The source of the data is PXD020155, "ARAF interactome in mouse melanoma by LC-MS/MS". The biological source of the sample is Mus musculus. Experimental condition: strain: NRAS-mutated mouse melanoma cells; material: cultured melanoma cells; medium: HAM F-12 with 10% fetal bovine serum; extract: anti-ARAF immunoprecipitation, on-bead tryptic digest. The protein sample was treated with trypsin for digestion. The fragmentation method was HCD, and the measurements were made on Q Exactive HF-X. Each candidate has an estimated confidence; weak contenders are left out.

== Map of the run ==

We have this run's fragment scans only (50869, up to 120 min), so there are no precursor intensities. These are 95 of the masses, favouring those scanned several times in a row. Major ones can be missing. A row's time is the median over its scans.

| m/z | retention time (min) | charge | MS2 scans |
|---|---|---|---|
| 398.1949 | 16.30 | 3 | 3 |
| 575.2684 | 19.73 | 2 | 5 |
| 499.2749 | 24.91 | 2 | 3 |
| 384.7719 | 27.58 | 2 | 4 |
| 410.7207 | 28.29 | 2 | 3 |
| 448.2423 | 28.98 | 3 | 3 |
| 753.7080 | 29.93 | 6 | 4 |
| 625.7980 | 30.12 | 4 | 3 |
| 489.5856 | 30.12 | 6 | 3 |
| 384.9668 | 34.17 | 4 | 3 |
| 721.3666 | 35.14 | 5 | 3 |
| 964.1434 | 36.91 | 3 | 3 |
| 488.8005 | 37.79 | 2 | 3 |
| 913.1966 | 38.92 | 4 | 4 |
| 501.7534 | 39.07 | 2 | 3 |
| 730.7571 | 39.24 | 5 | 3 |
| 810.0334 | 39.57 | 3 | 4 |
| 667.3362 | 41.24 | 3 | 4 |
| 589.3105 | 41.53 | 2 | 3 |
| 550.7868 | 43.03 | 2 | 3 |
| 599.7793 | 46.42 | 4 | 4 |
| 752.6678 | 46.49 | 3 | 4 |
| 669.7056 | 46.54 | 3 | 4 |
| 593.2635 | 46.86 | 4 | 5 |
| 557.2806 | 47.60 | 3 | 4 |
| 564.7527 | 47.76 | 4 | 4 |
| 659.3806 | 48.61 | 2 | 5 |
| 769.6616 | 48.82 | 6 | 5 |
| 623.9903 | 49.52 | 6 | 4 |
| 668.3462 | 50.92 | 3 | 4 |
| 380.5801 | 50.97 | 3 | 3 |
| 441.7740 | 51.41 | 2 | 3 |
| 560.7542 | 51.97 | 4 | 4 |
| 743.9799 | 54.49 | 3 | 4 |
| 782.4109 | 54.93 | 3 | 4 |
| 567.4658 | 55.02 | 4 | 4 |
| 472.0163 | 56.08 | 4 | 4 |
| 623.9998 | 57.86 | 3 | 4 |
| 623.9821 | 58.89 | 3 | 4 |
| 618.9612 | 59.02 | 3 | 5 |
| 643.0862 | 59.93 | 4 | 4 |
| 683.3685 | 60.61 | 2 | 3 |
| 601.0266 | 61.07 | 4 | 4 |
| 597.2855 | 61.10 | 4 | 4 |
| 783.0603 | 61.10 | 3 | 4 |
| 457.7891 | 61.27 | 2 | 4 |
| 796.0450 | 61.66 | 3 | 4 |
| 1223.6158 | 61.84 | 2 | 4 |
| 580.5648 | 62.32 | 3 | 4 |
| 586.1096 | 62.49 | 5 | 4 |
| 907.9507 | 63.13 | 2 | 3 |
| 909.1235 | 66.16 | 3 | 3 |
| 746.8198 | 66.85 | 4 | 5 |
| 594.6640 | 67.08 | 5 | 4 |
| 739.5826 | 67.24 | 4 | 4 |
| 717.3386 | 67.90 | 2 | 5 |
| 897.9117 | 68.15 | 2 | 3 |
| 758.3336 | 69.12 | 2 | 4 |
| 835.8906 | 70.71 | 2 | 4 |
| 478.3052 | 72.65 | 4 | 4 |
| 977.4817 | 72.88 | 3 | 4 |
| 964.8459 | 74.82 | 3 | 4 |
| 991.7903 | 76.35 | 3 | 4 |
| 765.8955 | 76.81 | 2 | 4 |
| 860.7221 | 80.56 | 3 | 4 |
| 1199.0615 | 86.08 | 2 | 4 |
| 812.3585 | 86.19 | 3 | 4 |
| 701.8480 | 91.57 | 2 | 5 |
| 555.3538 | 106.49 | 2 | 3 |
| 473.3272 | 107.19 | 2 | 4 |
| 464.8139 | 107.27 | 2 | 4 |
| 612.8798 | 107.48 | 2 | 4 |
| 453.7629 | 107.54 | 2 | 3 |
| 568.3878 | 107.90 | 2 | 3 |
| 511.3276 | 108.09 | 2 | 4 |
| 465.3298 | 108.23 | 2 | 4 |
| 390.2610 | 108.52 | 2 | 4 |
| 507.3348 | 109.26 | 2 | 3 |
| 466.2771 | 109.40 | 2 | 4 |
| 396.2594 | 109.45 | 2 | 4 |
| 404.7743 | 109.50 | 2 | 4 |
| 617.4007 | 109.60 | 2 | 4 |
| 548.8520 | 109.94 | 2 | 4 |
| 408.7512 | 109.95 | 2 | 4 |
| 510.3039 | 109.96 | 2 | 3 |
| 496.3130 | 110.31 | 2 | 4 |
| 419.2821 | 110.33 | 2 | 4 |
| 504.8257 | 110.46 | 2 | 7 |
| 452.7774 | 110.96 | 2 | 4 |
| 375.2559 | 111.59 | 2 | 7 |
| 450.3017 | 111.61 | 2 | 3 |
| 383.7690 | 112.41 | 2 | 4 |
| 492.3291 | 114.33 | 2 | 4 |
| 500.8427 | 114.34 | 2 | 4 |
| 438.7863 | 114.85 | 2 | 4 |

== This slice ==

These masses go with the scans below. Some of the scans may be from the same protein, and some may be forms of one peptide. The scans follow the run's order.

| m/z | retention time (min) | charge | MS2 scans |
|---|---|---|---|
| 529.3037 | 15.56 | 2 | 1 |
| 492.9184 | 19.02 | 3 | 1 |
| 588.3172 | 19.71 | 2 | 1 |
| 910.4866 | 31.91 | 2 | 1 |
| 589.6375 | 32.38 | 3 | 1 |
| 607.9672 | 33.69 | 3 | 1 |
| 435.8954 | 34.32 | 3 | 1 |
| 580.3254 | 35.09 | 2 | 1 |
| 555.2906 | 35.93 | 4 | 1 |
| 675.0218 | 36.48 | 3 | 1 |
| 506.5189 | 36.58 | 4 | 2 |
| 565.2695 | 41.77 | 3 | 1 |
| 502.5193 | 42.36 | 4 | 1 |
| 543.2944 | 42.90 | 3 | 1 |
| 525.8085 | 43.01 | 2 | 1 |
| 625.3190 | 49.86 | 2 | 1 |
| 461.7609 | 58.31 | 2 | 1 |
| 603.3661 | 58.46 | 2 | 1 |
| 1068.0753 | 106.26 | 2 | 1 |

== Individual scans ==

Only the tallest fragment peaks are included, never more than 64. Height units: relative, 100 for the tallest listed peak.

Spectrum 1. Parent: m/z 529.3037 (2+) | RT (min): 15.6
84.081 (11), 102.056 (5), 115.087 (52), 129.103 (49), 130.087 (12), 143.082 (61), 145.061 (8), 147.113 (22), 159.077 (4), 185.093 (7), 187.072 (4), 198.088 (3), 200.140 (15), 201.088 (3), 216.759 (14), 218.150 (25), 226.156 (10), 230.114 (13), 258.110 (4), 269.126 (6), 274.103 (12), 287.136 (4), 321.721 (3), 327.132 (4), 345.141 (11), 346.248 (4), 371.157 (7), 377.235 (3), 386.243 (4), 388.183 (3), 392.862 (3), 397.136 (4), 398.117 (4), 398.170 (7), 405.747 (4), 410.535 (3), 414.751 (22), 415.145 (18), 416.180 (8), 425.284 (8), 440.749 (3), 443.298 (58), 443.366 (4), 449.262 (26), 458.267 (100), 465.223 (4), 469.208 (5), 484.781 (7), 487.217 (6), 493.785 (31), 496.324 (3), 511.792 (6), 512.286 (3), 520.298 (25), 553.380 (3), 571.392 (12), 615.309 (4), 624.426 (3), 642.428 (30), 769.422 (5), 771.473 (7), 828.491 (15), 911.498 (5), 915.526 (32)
Putative peptide: AASGEAKPKAK 0.99
Peak labels:
imm(K-NH3)	84.081
imm(E)	102.056
a(2)	115.087
y(1)-H2O	129.103
y(1)-NH3	130.087
b(2)	143.082
int SG	145.061
y(1)	147.113
int AS	159.077
int GE	187.072
y(2)-H2O	200.140
int EA	201.088
y(2)	218.150
int KP	226.156
b(3)	230.114
int GEA	258.110
b(4)-H2O	269.126
int SGE	274.103
b(4)	287.136
y(6)^2	321.721
int ASGE	345.141
y(3)	346.248
y(7)-H2O^2	377.235
y(7)^2	386.243
a(5)	388.183
b(5)-H2O	398.170
y(8)-H2O^2	405.747
y(8)^2	414.751
b(5)	416.180
y(4)-H2O	425.284
y(4)	443.298
y(9)-H2O^2	449.262
y(9)^2	458.267
b(6)-H2O	469.208
y(10)-H2O^2	484.781
b(6)	487.217
y(10)^2	493.785
p-H2O^2	520.298
y(5)	571.392
b(7)	615.309
y(6)	642.428
y(7)	771.473
y(8)	828.491
b(10)	911.498
y(9)	915.526

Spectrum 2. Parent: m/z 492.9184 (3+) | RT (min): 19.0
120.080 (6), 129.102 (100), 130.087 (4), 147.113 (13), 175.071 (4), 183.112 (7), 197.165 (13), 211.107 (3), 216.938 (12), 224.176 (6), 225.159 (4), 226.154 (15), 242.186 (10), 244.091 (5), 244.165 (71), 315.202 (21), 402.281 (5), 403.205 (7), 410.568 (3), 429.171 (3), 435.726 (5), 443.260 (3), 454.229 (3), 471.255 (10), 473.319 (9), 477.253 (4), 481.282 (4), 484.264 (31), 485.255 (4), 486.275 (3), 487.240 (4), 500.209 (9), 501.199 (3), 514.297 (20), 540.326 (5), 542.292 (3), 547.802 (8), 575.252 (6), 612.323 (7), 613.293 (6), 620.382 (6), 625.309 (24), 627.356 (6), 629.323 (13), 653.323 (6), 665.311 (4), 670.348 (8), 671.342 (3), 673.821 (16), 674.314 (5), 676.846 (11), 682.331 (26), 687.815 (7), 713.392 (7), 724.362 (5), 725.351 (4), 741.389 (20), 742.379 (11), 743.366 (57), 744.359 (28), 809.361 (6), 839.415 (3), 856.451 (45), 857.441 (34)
Putative peptide: LNGNLRPHGDNNR 0.90
Peak labels:
b(2)-NH3	211.107
y(3)	403.205
b(9)-H2O^2	471.255
p-NH3^3	487.240
y(4)-NH3	501.199
y(5)	575.252
y(11)^2	625.309
y(12)-NH3^2	673.821
y(12)^2	682.331
y(7)	809.361
Another precursor seems to contribute: KLNDAQAPK/2 at m/z 492.78, with y(1) 147.113, b(2) 242.186, y(2) 244.165, y(3) 315.202, y(4) 443.260, y(5) 514.297, b(5) 542.292, y(6) 629.323, b(6) 670.348, b(7) 741.389, y(7) 743.366, y(8) 856.451

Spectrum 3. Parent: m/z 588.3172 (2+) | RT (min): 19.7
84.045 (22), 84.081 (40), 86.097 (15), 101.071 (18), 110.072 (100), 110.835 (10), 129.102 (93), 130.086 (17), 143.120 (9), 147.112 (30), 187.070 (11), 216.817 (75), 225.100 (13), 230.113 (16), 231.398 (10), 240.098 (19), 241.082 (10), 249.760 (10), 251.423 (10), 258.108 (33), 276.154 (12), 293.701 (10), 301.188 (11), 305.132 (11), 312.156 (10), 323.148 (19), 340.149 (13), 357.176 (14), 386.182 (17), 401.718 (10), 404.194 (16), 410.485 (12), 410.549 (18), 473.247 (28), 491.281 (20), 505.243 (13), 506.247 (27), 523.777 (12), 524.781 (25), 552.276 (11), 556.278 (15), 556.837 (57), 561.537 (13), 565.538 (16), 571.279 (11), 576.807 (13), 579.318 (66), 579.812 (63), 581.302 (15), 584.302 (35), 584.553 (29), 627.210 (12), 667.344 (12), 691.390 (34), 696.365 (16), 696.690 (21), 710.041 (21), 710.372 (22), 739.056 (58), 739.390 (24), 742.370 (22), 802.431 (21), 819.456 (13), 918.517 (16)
Putative peptide: QEVQSLSKEK 0.99
Peak labels:
imm(E-H2O)	84.045
imm(K-NH3)	84.081
imm(L/I)	86.097
a(1)	101.071
y(1)-H2O	129.102
y(1)-NH3	130.086
y(1)	147.112
a(2)	230.113
b(2)-H2O	240.098
b(2)-NH3	241.082
b(2)	258.108
y(2)	276.154
b(3)-NH3	340.149
b(3)	357.176
y(7)-NH3^2	401.718
y(4)	491.281
b(6)-H2O	667.344
y(6)	691.390
y(7)-NH3	802.431
y(7)	819.456
y(8)	918.517

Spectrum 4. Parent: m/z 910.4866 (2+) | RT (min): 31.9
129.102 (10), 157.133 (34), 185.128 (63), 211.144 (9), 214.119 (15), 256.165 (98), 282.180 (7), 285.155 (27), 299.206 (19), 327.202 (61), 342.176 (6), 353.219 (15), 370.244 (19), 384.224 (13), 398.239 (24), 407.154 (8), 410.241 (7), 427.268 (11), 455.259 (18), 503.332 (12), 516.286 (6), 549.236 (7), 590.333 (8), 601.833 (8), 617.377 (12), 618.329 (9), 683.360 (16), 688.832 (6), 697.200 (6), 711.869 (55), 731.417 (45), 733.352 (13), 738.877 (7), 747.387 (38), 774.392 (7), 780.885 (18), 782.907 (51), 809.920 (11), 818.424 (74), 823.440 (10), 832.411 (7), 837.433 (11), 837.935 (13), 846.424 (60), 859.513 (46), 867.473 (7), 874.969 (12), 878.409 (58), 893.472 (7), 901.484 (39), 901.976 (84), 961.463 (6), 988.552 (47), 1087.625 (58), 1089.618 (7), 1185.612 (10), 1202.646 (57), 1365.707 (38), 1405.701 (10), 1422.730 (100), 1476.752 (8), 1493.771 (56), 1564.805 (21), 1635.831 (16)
Putative peptide: ALAAAGYDVEKNNSRIK 0.99
Peak labels:
y(1)-H2O	129.102
a(2)	157.133
b(2)	185.128
int AAA	214.119
b(3)	256.165
a(4)	299.206
b(4)	327.202
a(5)	370.244
b(5)	398.239
int AGYD	407.154
a(6)	427.268
b(6)	455.259
y(4)	503.332
a(7)	590.333
y(10)^2	601.833
y(5)	617.377
b(7)	618.329
y(11)^2	683.360
y(12)^2	711.869
y(6)	731.417
b(8)	733.352
y(13)-NH3^2	738.877
y(13)^2	747.387
y(14)-NH3^2	774.392
b(15)^2	780.885
y(14)^2	782.907
y(15)-NH3^2	809.920
y(15)^2	818.424
b(9)	832.411
b(16)^2	837.433
b(16)^2 iso1	837.935
y(7)	859.513
y(16)^2	874.969
p-H2O^2	901.484
p-NH3^2	901.976
b(10)	961.463
y(8)	988.552
y(9)	1087.625
y(10)	1202.646
y(11)	1365.707
y(12)-NH3	1405.701
y(12)	1422.730
y(13)-NH3	1476.752
y(13)	1493.771
y(14)	1564.805
y(15)	1635.831

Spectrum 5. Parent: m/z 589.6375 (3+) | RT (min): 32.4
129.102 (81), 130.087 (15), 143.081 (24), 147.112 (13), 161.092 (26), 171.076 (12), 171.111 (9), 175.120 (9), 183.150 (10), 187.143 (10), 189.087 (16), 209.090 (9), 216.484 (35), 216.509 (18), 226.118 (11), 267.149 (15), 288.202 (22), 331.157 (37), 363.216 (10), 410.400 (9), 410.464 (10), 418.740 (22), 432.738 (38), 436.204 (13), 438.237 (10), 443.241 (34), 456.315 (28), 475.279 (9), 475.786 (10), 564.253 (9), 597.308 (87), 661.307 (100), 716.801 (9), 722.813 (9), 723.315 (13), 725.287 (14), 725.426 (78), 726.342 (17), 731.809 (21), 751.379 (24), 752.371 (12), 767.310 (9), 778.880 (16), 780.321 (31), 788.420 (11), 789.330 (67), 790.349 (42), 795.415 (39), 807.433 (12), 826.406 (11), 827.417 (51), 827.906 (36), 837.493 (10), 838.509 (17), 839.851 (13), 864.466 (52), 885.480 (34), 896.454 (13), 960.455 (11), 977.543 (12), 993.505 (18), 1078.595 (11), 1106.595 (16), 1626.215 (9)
Putative peptide: LPSRPGAQGIEPQNM(+15.99)R 0.99
Peak labels:
y(1)	175.120
a(2)	183.150
int PGA	226.118
y(5)^2	331.157
b(9)^2	432.738
y(4)	564.253
y(5)-CH4SO	597.308
y(5)	661.307
y(14)^2	778.880
y(6)	790.349
y(15)-CH4SO^2	795.415
b(8)	807.433
y(15)^2	827.417
b(9)	864.466
y(8)-CH4SO	896.454
y(8)	960.455
b(10)	977.543
a(11)	1078.595
b(11)	1106.595

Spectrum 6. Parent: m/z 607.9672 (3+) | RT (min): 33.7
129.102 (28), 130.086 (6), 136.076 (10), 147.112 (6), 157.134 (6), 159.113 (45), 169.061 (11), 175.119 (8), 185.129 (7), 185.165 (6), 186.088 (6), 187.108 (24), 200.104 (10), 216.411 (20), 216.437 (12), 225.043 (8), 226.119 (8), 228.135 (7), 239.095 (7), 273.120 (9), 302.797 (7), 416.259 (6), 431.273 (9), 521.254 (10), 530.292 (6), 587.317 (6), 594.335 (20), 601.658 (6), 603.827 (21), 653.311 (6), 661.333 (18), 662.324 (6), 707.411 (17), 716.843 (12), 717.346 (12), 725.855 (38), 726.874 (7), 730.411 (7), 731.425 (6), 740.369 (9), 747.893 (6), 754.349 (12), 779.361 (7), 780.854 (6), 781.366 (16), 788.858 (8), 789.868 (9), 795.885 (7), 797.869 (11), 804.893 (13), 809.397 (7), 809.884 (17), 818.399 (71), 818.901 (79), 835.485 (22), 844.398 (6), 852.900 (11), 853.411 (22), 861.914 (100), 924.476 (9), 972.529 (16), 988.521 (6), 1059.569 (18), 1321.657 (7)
Putative peptide: VSGQEDFSHQLYQRK 0.99
Peak labels:
y(1)-H2O	129.102
y(1)-NH3	130.086
imm(Y)	136.076
y(1)	147.112
a(2)	159.113
int GQ	186.088
b(2)	187.108
b(3)-H2O	226.119
int SGQ	273.120
y(3)	431.273
y(8)^2	530.292
y(4)	594.335
y(9)^2	603.827
y(10)^2	661.333
y(5)	707.411
y(11)-H2O^2	716.843
y(11)-NH3^2	717.346
y(11)^2	725.855
y(12)-NH3^2	781.366
y(13)-H2O^2	809.397
y(13)-NH3^2	809.884
y(13)^2	818.399
y(13)^2 iso1	818.901
y(6)	835.485
y(14)-H2O^2	852.900
y(14)-NH3^2	853.411
y(14)^2	861.914
y(7)	972.529
y(8)	1059.569
y(10)	1321.657

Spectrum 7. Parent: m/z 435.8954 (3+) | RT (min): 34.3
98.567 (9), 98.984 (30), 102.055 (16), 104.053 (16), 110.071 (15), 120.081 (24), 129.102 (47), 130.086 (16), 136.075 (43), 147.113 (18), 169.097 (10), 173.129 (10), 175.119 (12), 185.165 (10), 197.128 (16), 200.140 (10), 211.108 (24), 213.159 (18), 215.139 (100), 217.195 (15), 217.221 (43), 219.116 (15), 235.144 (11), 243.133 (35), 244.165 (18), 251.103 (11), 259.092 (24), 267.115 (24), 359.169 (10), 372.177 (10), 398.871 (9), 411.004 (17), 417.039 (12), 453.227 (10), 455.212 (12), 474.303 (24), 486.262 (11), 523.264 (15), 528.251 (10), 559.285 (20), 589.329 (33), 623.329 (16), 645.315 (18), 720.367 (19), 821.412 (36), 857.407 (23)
Putative peptide: LEEITMDGAKAK 0.99
Peak labels:
imm(E)	102.055
imm(M)	104.053
y(1)-H2O	129.102
y(1)-NH3	130.086
y(1)	147.113
y(2)-H2O	200.140
a(2)	215.139
b(2)	243.133
b(3)	372.177
y(5)	474.303
y(10)-H2O^2	523.264
y(6)	589.329
y(7)	720.367
y(8)	821.412

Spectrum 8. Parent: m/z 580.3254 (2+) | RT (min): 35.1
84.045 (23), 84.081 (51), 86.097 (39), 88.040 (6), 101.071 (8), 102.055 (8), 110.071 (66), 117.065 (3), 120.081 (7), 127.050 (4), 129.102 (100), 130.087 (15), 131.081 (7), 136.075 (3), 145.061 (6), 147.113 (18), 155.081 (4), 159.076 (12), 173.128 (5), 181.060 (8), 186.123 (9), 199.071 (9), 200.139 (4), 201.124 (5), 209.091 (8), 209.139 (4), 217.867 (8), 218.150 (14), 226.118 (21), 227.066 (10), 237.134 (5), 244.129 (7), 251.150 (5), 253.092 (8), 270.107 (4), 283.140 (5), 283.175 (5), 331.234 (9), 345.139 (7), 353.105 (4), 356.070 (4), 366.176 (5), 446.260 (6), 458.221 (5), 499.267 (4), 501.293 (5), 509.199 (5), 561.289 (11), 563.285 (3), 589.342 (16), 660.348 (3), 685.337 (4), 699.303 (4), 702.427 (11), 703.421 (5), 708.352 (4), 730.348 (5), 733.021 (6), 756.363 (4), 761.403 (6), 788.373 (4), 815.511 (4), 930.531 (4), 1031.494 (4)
Putative peptide: SAADLISQARK 0.95
Peak labels:
imm(Q-NH3)	84.045
imm(K-NH3)	84.081
imm(L/I)	86.097
imm(D)	88.040
imm(Q)	101.071
y(1)-H2O	129.102
y(1)-NH3	130.087
a(2)	131.081
y(1)	147.113
b(2)	159.076
b(4)	345.139
b(5)	458.221
y(9)^2	501.293
y(5)	589.342
y(6)	702.427
y(7)	815.511
y(8)	930.531

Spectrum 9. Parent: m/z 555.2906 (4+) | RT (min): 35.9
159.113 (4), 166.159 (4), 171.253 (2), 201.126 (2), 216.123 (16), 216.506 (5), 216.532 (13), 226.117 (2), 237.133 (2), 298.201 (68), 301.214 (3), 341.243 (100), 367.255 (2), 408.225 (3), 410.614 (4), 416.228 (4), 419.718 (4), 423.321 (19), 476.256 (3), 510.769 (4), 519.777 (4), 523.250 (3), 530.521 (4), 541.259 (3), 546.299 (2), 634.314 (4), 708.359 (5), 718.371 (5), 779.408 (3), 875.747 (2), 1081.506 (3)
Putative peptide: VHRFPSNISVTNSAGKDFNK 0.90
Peak labels:
b(2)	237.133
y(3)	408.225
b(7)^2	419.718
b(8)^2	476.256
b(9)-H2O^2	510.769
b(9)^2	519.777
y(4)	523.250
y(19)^4	530.521
y(10)^2	541.259
y(12)^2	634.314
y(6)	708.359
y(7)	779.408
y(10)	1081.506

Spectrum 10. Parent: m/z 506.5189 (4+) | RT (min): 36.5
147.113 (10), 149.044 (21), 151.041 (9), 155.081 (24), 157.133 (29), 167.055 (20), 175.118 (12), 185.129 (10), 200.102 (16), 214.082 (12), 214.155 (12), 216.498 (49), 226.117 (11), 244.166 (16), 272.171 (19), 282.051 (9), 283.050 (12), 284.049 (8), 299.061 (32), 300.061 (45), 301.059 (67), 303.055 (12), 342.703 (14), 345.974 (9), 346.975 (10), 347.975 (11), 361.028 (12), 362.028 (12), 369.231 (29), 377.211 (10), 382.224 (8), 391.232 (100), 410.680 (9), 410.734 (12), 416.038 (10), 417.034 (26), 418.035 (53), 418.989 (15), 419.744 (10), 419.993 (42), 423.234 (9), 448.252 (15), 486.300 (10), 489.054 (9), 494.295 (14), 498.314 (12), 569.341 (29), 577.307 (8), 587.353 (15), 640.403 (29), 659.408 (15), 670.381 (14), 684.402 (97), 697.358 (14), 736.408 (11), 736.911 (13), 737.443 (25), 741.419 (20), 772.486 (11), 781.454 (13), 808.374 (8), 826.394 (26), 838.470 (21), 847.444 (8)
Putative peptide: KLKPQENGM(+15.99)EDPPVSLPK 0.90
Peak labels:
y(1)	147.113
y(2)	244.166
y(7)^2	369.231
b(7)-H2O^2	410.734
b(7)^2	419.744
b(8)^2	448.252
y(6)	640.403
y(7)	737.443
b(7)	838.470

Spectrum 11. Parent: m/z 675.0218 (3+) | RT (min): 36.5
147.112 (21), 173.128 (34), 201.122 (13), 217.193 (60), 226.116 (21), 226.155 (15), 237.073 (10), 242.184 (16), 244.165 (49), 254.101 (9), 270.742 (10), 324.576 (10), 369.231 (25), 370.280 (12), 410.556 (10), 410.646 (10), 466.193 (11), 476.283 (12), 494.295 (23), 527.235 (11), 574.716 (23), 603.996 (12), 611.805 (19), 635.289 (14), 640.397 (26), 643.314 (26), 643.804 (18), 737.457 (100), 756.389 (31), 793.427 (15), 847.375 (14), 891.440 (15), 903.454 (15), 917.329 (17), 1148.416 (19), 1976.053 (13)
Same neutral mass as scan 10, in a different charge state and at about the same time. The peaks in common include that scan's y(1), y(2), y(6), y(7) and y(7)^2.
Putative peptide: KLKPQENGM(+15.99)EDPPVSLPK 0.90
Peak labels:
y(1)	147.112
y(2)-H2O	226.155
b(2)	242.184
y(2)	244.165
y(7)^2	369.231
b(3)	370.280
int PPVSL	494.295
b(11)-NH3^2	635.289
y(6)	640.397
b(11)^2	643.804
y(7)	737.457
y(16)^2	891.440

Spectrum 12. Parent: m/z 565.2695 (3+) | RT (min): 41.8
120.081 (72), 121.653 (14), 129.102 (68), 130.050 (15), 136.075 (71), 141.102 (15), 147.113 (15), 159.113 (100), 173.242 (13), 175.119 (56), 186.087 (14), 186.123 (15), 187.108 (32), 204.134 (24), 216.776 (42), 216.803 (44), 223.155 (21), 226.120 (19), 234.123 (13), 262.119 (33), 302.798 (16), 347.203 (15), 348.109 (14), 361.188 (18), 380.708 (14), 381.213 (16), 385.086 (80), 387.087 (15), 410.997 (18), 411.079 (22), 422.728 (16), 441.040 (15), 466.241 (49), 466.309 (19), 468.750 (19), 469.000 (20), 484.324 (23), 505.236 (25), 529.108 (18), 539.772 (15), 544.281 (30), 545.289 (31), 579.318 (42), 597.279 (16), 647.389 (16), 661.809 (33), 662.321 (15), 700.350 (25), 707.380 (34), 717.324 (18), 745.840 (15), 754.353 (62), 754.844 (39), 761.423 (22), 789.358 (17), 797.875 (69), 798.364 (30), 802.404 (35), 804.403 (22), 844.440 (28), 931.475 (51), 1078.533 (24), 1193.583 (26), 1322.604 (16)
Relative to scan 6, this peptide measures about 128.09 Da lighter. Recurring here: that scan's b(2). Moved by the same mass: that scan's y(4) to 466.241 (y(3) here), y(5) to 579.318 (y(4) here), y(6) to 707.380 (y(5) here), y(7) to 844.440 (y(6) here), y(8) to 931.475 (y(7) here).
Putative peptide: VSGQEDFSHQLYQR 0.99
Peak labels:
imm(F)	120.081
imm(Y)	136.075
a(2)	159.113
y(1)	175.119
int GQ	186.087
b(2)	187.108
b(3)-H2O	226.120
y(6)^2	422.728
y(3)	466.241
y(8)^2	539.772
y(4)	579.318
y(9)^2	597.279
y(10)^2	661.809
y(5)	707.380
y(11)-NH3^2	717.324
y(12)-NH3^2	745.840
y(12)^2	754.353
y(13)-NH3^2	789.358
y(13)^2	797.875
y(6)	844.440
y(7)	931.475
y(8)	1078.533
y(9)	1193.583
y(10)	1322.604

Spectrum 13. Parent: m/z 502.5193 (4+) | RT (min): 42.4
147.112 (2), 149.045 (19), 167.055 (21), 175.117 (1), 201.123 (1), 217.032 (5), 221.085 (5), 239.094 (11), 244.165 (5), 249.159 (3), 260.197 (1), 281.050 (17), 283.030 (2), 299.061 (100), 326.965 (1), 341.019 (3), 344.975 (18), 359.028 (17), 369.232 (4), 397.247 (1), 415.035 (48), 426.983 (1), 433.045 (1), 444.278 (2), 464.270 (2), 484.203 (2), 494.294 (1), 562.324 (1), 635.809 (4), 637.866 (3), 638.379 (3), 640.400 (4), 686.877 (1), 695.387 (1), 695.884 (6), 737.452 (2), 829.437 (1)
Relative to scan 11, this peptide measures about 16.00 Da lighter. Recurring here: scan 11's y(1), y(2), y(6), y(7) and y(7)^2. Moved by the same mass, divided by the ion's charge: scan 11's b(11)^2 to 635.809.
Putative peptide: KLKPQENGMEDPPVSLPK 0.90
Peak labels:
y(1)	147.112
y(2)	244.165
y(7)^2	369.232
y(4)	444.278
b(11)^2	635.809
y(6)	640.400
y(7)	737.452

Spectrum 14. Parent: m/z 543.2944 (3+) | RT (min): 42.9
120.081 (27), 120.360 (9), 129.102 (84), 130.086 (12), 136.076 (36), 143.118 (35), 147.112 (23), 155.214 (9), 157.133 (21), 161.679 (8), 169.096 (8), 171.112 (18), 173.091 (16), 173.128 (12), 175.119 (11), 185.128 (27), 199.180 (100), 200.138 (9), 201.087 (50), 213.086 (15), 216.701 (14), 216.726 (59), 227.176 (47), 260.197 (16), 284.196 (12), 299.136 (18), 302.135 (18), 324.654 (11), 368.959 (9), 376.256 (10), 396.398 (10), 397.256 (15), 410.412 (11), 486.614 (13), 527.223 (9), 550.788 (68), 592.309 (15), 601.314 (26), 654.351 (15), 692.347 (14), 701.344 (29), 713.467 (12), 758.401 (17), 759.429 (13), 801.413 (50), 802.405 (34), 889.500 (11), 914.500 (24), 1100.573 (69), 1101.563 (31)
Putative peptide: ILAETPDSFEKHIK 0.90
Peak labels:
imm(F)	120.081
y(1)-H2O	129.102
y(1)-NH3	130.086
y(1)	147.112
a(2)	199.180
b(2)	227.176
y(2)	260.197
int AET	302.135
y(3)	397.256
y(9)^2	550.788
y(10)-H2O^2	592.309
y(10)^2	601.314
y(12)-H2O^2	692.347
y(9)	1100.573

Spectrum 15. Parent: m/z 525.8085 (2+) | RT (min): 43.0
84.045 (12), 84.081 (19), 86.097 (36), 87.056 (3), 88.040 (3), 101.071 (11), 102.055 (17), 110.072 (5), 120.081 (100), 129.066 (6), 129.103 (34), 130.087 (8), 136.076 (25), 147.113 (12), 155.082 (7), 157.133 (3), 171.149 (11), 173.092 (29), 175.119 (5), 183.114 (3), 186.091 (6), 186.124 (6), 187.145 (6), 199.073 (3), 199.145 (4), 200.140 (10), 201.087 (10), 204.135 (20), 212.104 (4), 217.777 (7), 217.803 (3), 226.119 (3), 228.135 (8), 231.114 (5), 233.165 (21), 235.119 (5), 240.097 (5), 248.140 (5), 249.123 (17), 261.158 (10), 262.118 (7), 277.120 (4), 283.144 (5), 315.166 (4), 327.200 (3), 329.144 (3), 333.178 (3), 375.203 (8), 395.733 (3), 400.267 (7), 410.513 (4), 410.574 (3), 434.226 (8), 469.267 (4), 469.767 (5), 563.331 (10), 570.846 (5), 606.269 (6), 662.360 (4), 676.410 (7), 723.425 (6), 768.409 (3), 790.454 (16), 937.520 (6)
Putative peptide: IFNLYPRK 0.99
Peak labels:
imm(K-NH3)	84.081
imm(L/I)	86.097
imm(N)	87.056
imm(F)	120.081
y(1)-H2O	129.103
y(1)-NH3	130.087
imm(Y)	136.076
y(1)	147.113
int NL-CO	200.140
int NL	228.135
a(2)	233.165
b(2)	261.158
int FN	262.118
b(3)	375.203
y(6)^2	395.733
y(3)	400.267
y(7)^2	469.267
y(7)^2 iso1	469.767
y(4)	563.331
y(5)	676.410
y(6)	790.454
y(7)	937.520

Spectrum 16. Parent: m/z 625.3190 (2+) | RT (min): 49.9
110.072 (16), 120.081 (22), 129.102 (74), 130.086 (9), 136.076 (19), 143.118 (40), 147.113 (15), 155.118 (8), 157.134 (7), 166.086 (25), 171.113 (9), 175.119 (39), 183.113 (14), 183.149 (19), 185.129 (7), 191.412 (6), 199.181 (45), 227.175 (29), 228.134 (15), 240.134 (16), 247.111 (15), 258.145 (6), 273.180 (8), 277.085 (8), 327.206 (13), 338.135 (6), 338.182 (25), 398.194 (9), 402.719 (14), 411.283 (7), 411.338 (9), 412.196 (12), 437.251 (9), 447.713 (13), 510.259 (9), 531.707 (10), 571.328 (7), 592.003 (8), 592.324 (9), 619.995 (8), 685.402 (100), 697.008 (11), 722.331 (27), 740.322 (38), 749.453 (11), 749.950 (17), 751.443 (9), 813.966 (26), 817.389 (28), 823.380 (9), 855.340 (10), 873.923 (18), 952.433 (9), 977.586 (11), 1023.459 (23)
Compared with scan 14, the neutral mass is about 378.24 Da lighter. Recurring here: scan 14's b(2) and y(1). Moved by the same mass, divided by the ion's charge: scan 14's y(9) to 722.331 (y(6) here), y(10)^2 to 412.196 (y(7)^2 here).
Putative peptide: ILAETPDSFEK 0.99
Peak labels:
imm(F)	120.081
y(1)-H2O	129.102
y(1)-NH3	130.086
y(1)	147.113
a(2)	199.181
b(2)	227.175
y(2)-H2O	258.145
y(7)^2	412.196
y(4)	510.259
y(6)	722.331
y(7)	823.380
y(8)	952.433
y(9)	1023.459

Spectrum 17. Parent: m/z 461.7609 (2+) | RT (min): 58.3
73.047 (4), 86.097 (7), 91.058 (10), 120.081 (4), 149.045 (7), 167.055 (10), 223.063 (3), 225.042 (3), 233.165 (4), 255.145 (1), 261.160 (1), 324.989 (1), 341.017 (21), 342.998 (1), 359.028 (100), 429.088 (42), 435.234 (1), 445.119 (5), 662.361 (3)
Against scan 15, this peptide measures about 128.10 Da lighter. The peaks in common include scan 15's b(2). Moved by the same mass: that scan's y(4) to 435.234 (y(3) here), y(6) to 662.361 (y(5) here).
Putative peptide: IFNLYPR 0.90
Peak labels:
imm(L/I)	86.097
imm(F)	120.081
a(2)	233.165
y(2)-NH3	255.145
b(2)	261.160
y(3)	435.234
y(5)	662.361

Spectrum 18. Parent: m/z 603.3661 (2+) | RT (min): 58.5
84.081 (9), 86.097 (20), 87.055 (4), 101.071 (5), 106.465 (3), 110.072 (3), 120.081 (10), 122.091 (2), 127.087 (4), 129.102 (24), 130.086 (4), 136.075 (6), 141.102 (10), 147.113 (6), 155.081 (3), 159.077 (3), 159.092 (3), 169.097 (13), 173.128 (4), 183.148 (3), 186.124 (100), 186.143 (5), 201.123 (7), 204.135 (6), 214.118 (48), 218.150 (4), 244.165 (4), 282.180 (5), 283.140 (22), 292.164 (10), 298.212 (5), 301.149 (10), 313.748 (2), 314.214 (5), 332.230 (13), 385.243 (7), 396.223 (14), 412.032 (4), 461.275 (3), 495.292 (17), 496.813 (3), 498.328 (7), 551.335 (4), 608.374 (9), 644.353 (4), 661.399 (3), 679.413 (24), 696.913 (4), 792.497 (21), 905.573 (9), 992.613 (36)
Putative peptide: NVSLLALYKGK 0.99
Peak labels:
imm(K-NH3)	84.081
imm(L/I)	86.097
a(1)	87.055
y(1)-H2O	129.102
y(1)-NH3	130.086
imm(Y)	136.075
y(1)	147.113
int SL-CO	173.128
a(2)	186.124
int SL	201.123
y(2)	204.135
b(2)	214.118
b(3)-H2O	283.140
int YK	292.164
int LLA	298.212
b(3)	301.149
y(3)	332.230
int SLLA	385.243
b(4)-H2O	396.223
int LALY	461.275
y(4)	495.292
y(9)^2	496.813
y(5)	608.374
y(6)	679.413
y(7)	792.497
y(8)	905.573
y(9)	992.613

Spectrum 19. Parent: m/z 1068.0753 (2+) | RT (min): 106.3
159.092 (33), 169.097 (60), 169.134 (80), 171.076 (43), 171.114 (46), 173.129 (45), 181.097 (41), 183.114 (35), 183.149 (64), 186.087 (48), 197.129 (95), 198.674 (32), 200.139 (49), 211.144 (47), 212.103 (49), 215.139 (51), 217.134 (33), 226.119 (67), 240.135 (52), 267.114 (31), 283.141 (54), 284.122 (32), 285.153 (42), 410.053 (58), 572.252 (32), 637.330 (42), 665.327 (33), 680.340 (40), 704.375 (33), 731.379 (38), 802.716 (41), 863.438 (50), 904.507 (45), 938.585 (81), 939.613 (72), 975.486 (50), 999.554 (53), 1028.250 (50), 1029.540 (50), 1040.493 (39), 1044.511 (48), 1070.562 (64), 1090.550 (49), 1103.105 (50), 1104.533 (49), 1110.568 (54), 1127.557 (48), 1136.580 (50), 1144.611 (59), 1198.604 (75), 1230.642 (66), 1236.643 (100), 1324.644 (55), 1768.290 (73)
Putative peptide: no confident match

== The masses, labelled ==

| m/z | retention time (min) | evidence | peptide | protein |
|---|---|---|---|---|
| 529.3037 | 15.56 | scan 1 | AASGEAKPKAK | H1-4 (or a close relative) |
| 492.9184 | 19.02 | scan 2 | LNGNLRPHGDNNR | Gatad2b |
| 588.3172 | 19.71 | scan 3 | QEVQSLSKEK | Dpysl3 |
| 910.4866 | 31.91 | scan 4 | ALAAAGYDVEKNNSRIK | H1-4 (or a close relative) |
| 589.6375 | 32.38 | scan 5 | LPSRPGAQGIEPQNM(+15.99)R | Gatad2b |
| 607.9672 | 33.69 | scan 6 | VSGQEDFSHQLYQRK | Angel1 |
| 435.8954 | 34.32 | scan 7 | LEEITMDGAKAK | Nop56 |
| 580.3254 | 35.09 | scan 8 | SAADLISQARK | Dpysl3 |
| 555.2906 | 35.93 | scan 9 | VHRFPSNISVTNSAGKDFNK | Proser2 |
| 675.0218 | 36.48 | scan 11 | KLKPQENGM(+15.99)EDPPVSLPK | Nop56 |
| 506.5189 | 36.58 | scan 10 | KLKPQENGM(+15.99)EDPPVSLPK | Nop56 |
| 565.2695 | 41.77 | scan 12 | VSGQEDFSHQLYQR | Angel1 |
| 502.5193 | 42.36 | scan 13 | KLKPQENGMEDPPVSLPK | Nop56 |
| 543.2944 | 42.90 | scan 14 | ILAETPDSFEKHIK | Nup88 |
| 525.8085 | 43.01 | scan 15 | IFNLYPRK | Dpysl3 (or a close relative) |
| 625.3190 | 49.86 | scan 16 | ILAETPDSFEK | Nup88 |
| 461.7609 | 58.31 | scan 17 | IFNLYPR | Dpysl3 (or a close relative) |
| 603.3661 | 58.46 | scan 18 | NVSLLALYKGK | Rps23 |
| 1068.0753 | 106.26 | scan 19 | unassigned | - |

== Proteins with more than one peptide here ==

- Scans 1 and 4: 2 peptides of Histone H1.4 (H1-4, P43274). These scans cover residues 65-81 and 111-121 of its 219 residues. Each could also come from a close relative.
- Scans 2 and 5: 2 peptides of Transcriptional repressor p66-beta (Gatad2b, Q8VHR5). These scans cover residues 79-91 and 226-241 of its 594 residues.
- Scans 3, 8, 15 and 17: 4 peptides of Dihydropyrimidinase-related protein 3 (Dpysl3, Q62188). These scans cover residues 150-159, 259-269 and 391-398 of its 570 residues. 2 of the peptides could also come from a close relative.
- Scans 6 and 12: 2 peptides of Protein angel homolog 1 (Angel1, Q8VCU0). These scans cover residues 458-472 of its 667 residues.
- Scans 7, 10, 11 and 13: 2 peptides of Nucleolar protein 56 (Nop56, Q9D6Z1). These scans cover residues 231-242 and 483-500 of its 580 residues.
- Scans 14 and 16: 2 peptides of Nuclear pore complex protein Nup88 (Nup88, Q8CEC0). These scans cover residues 522-535 of its 753 residues.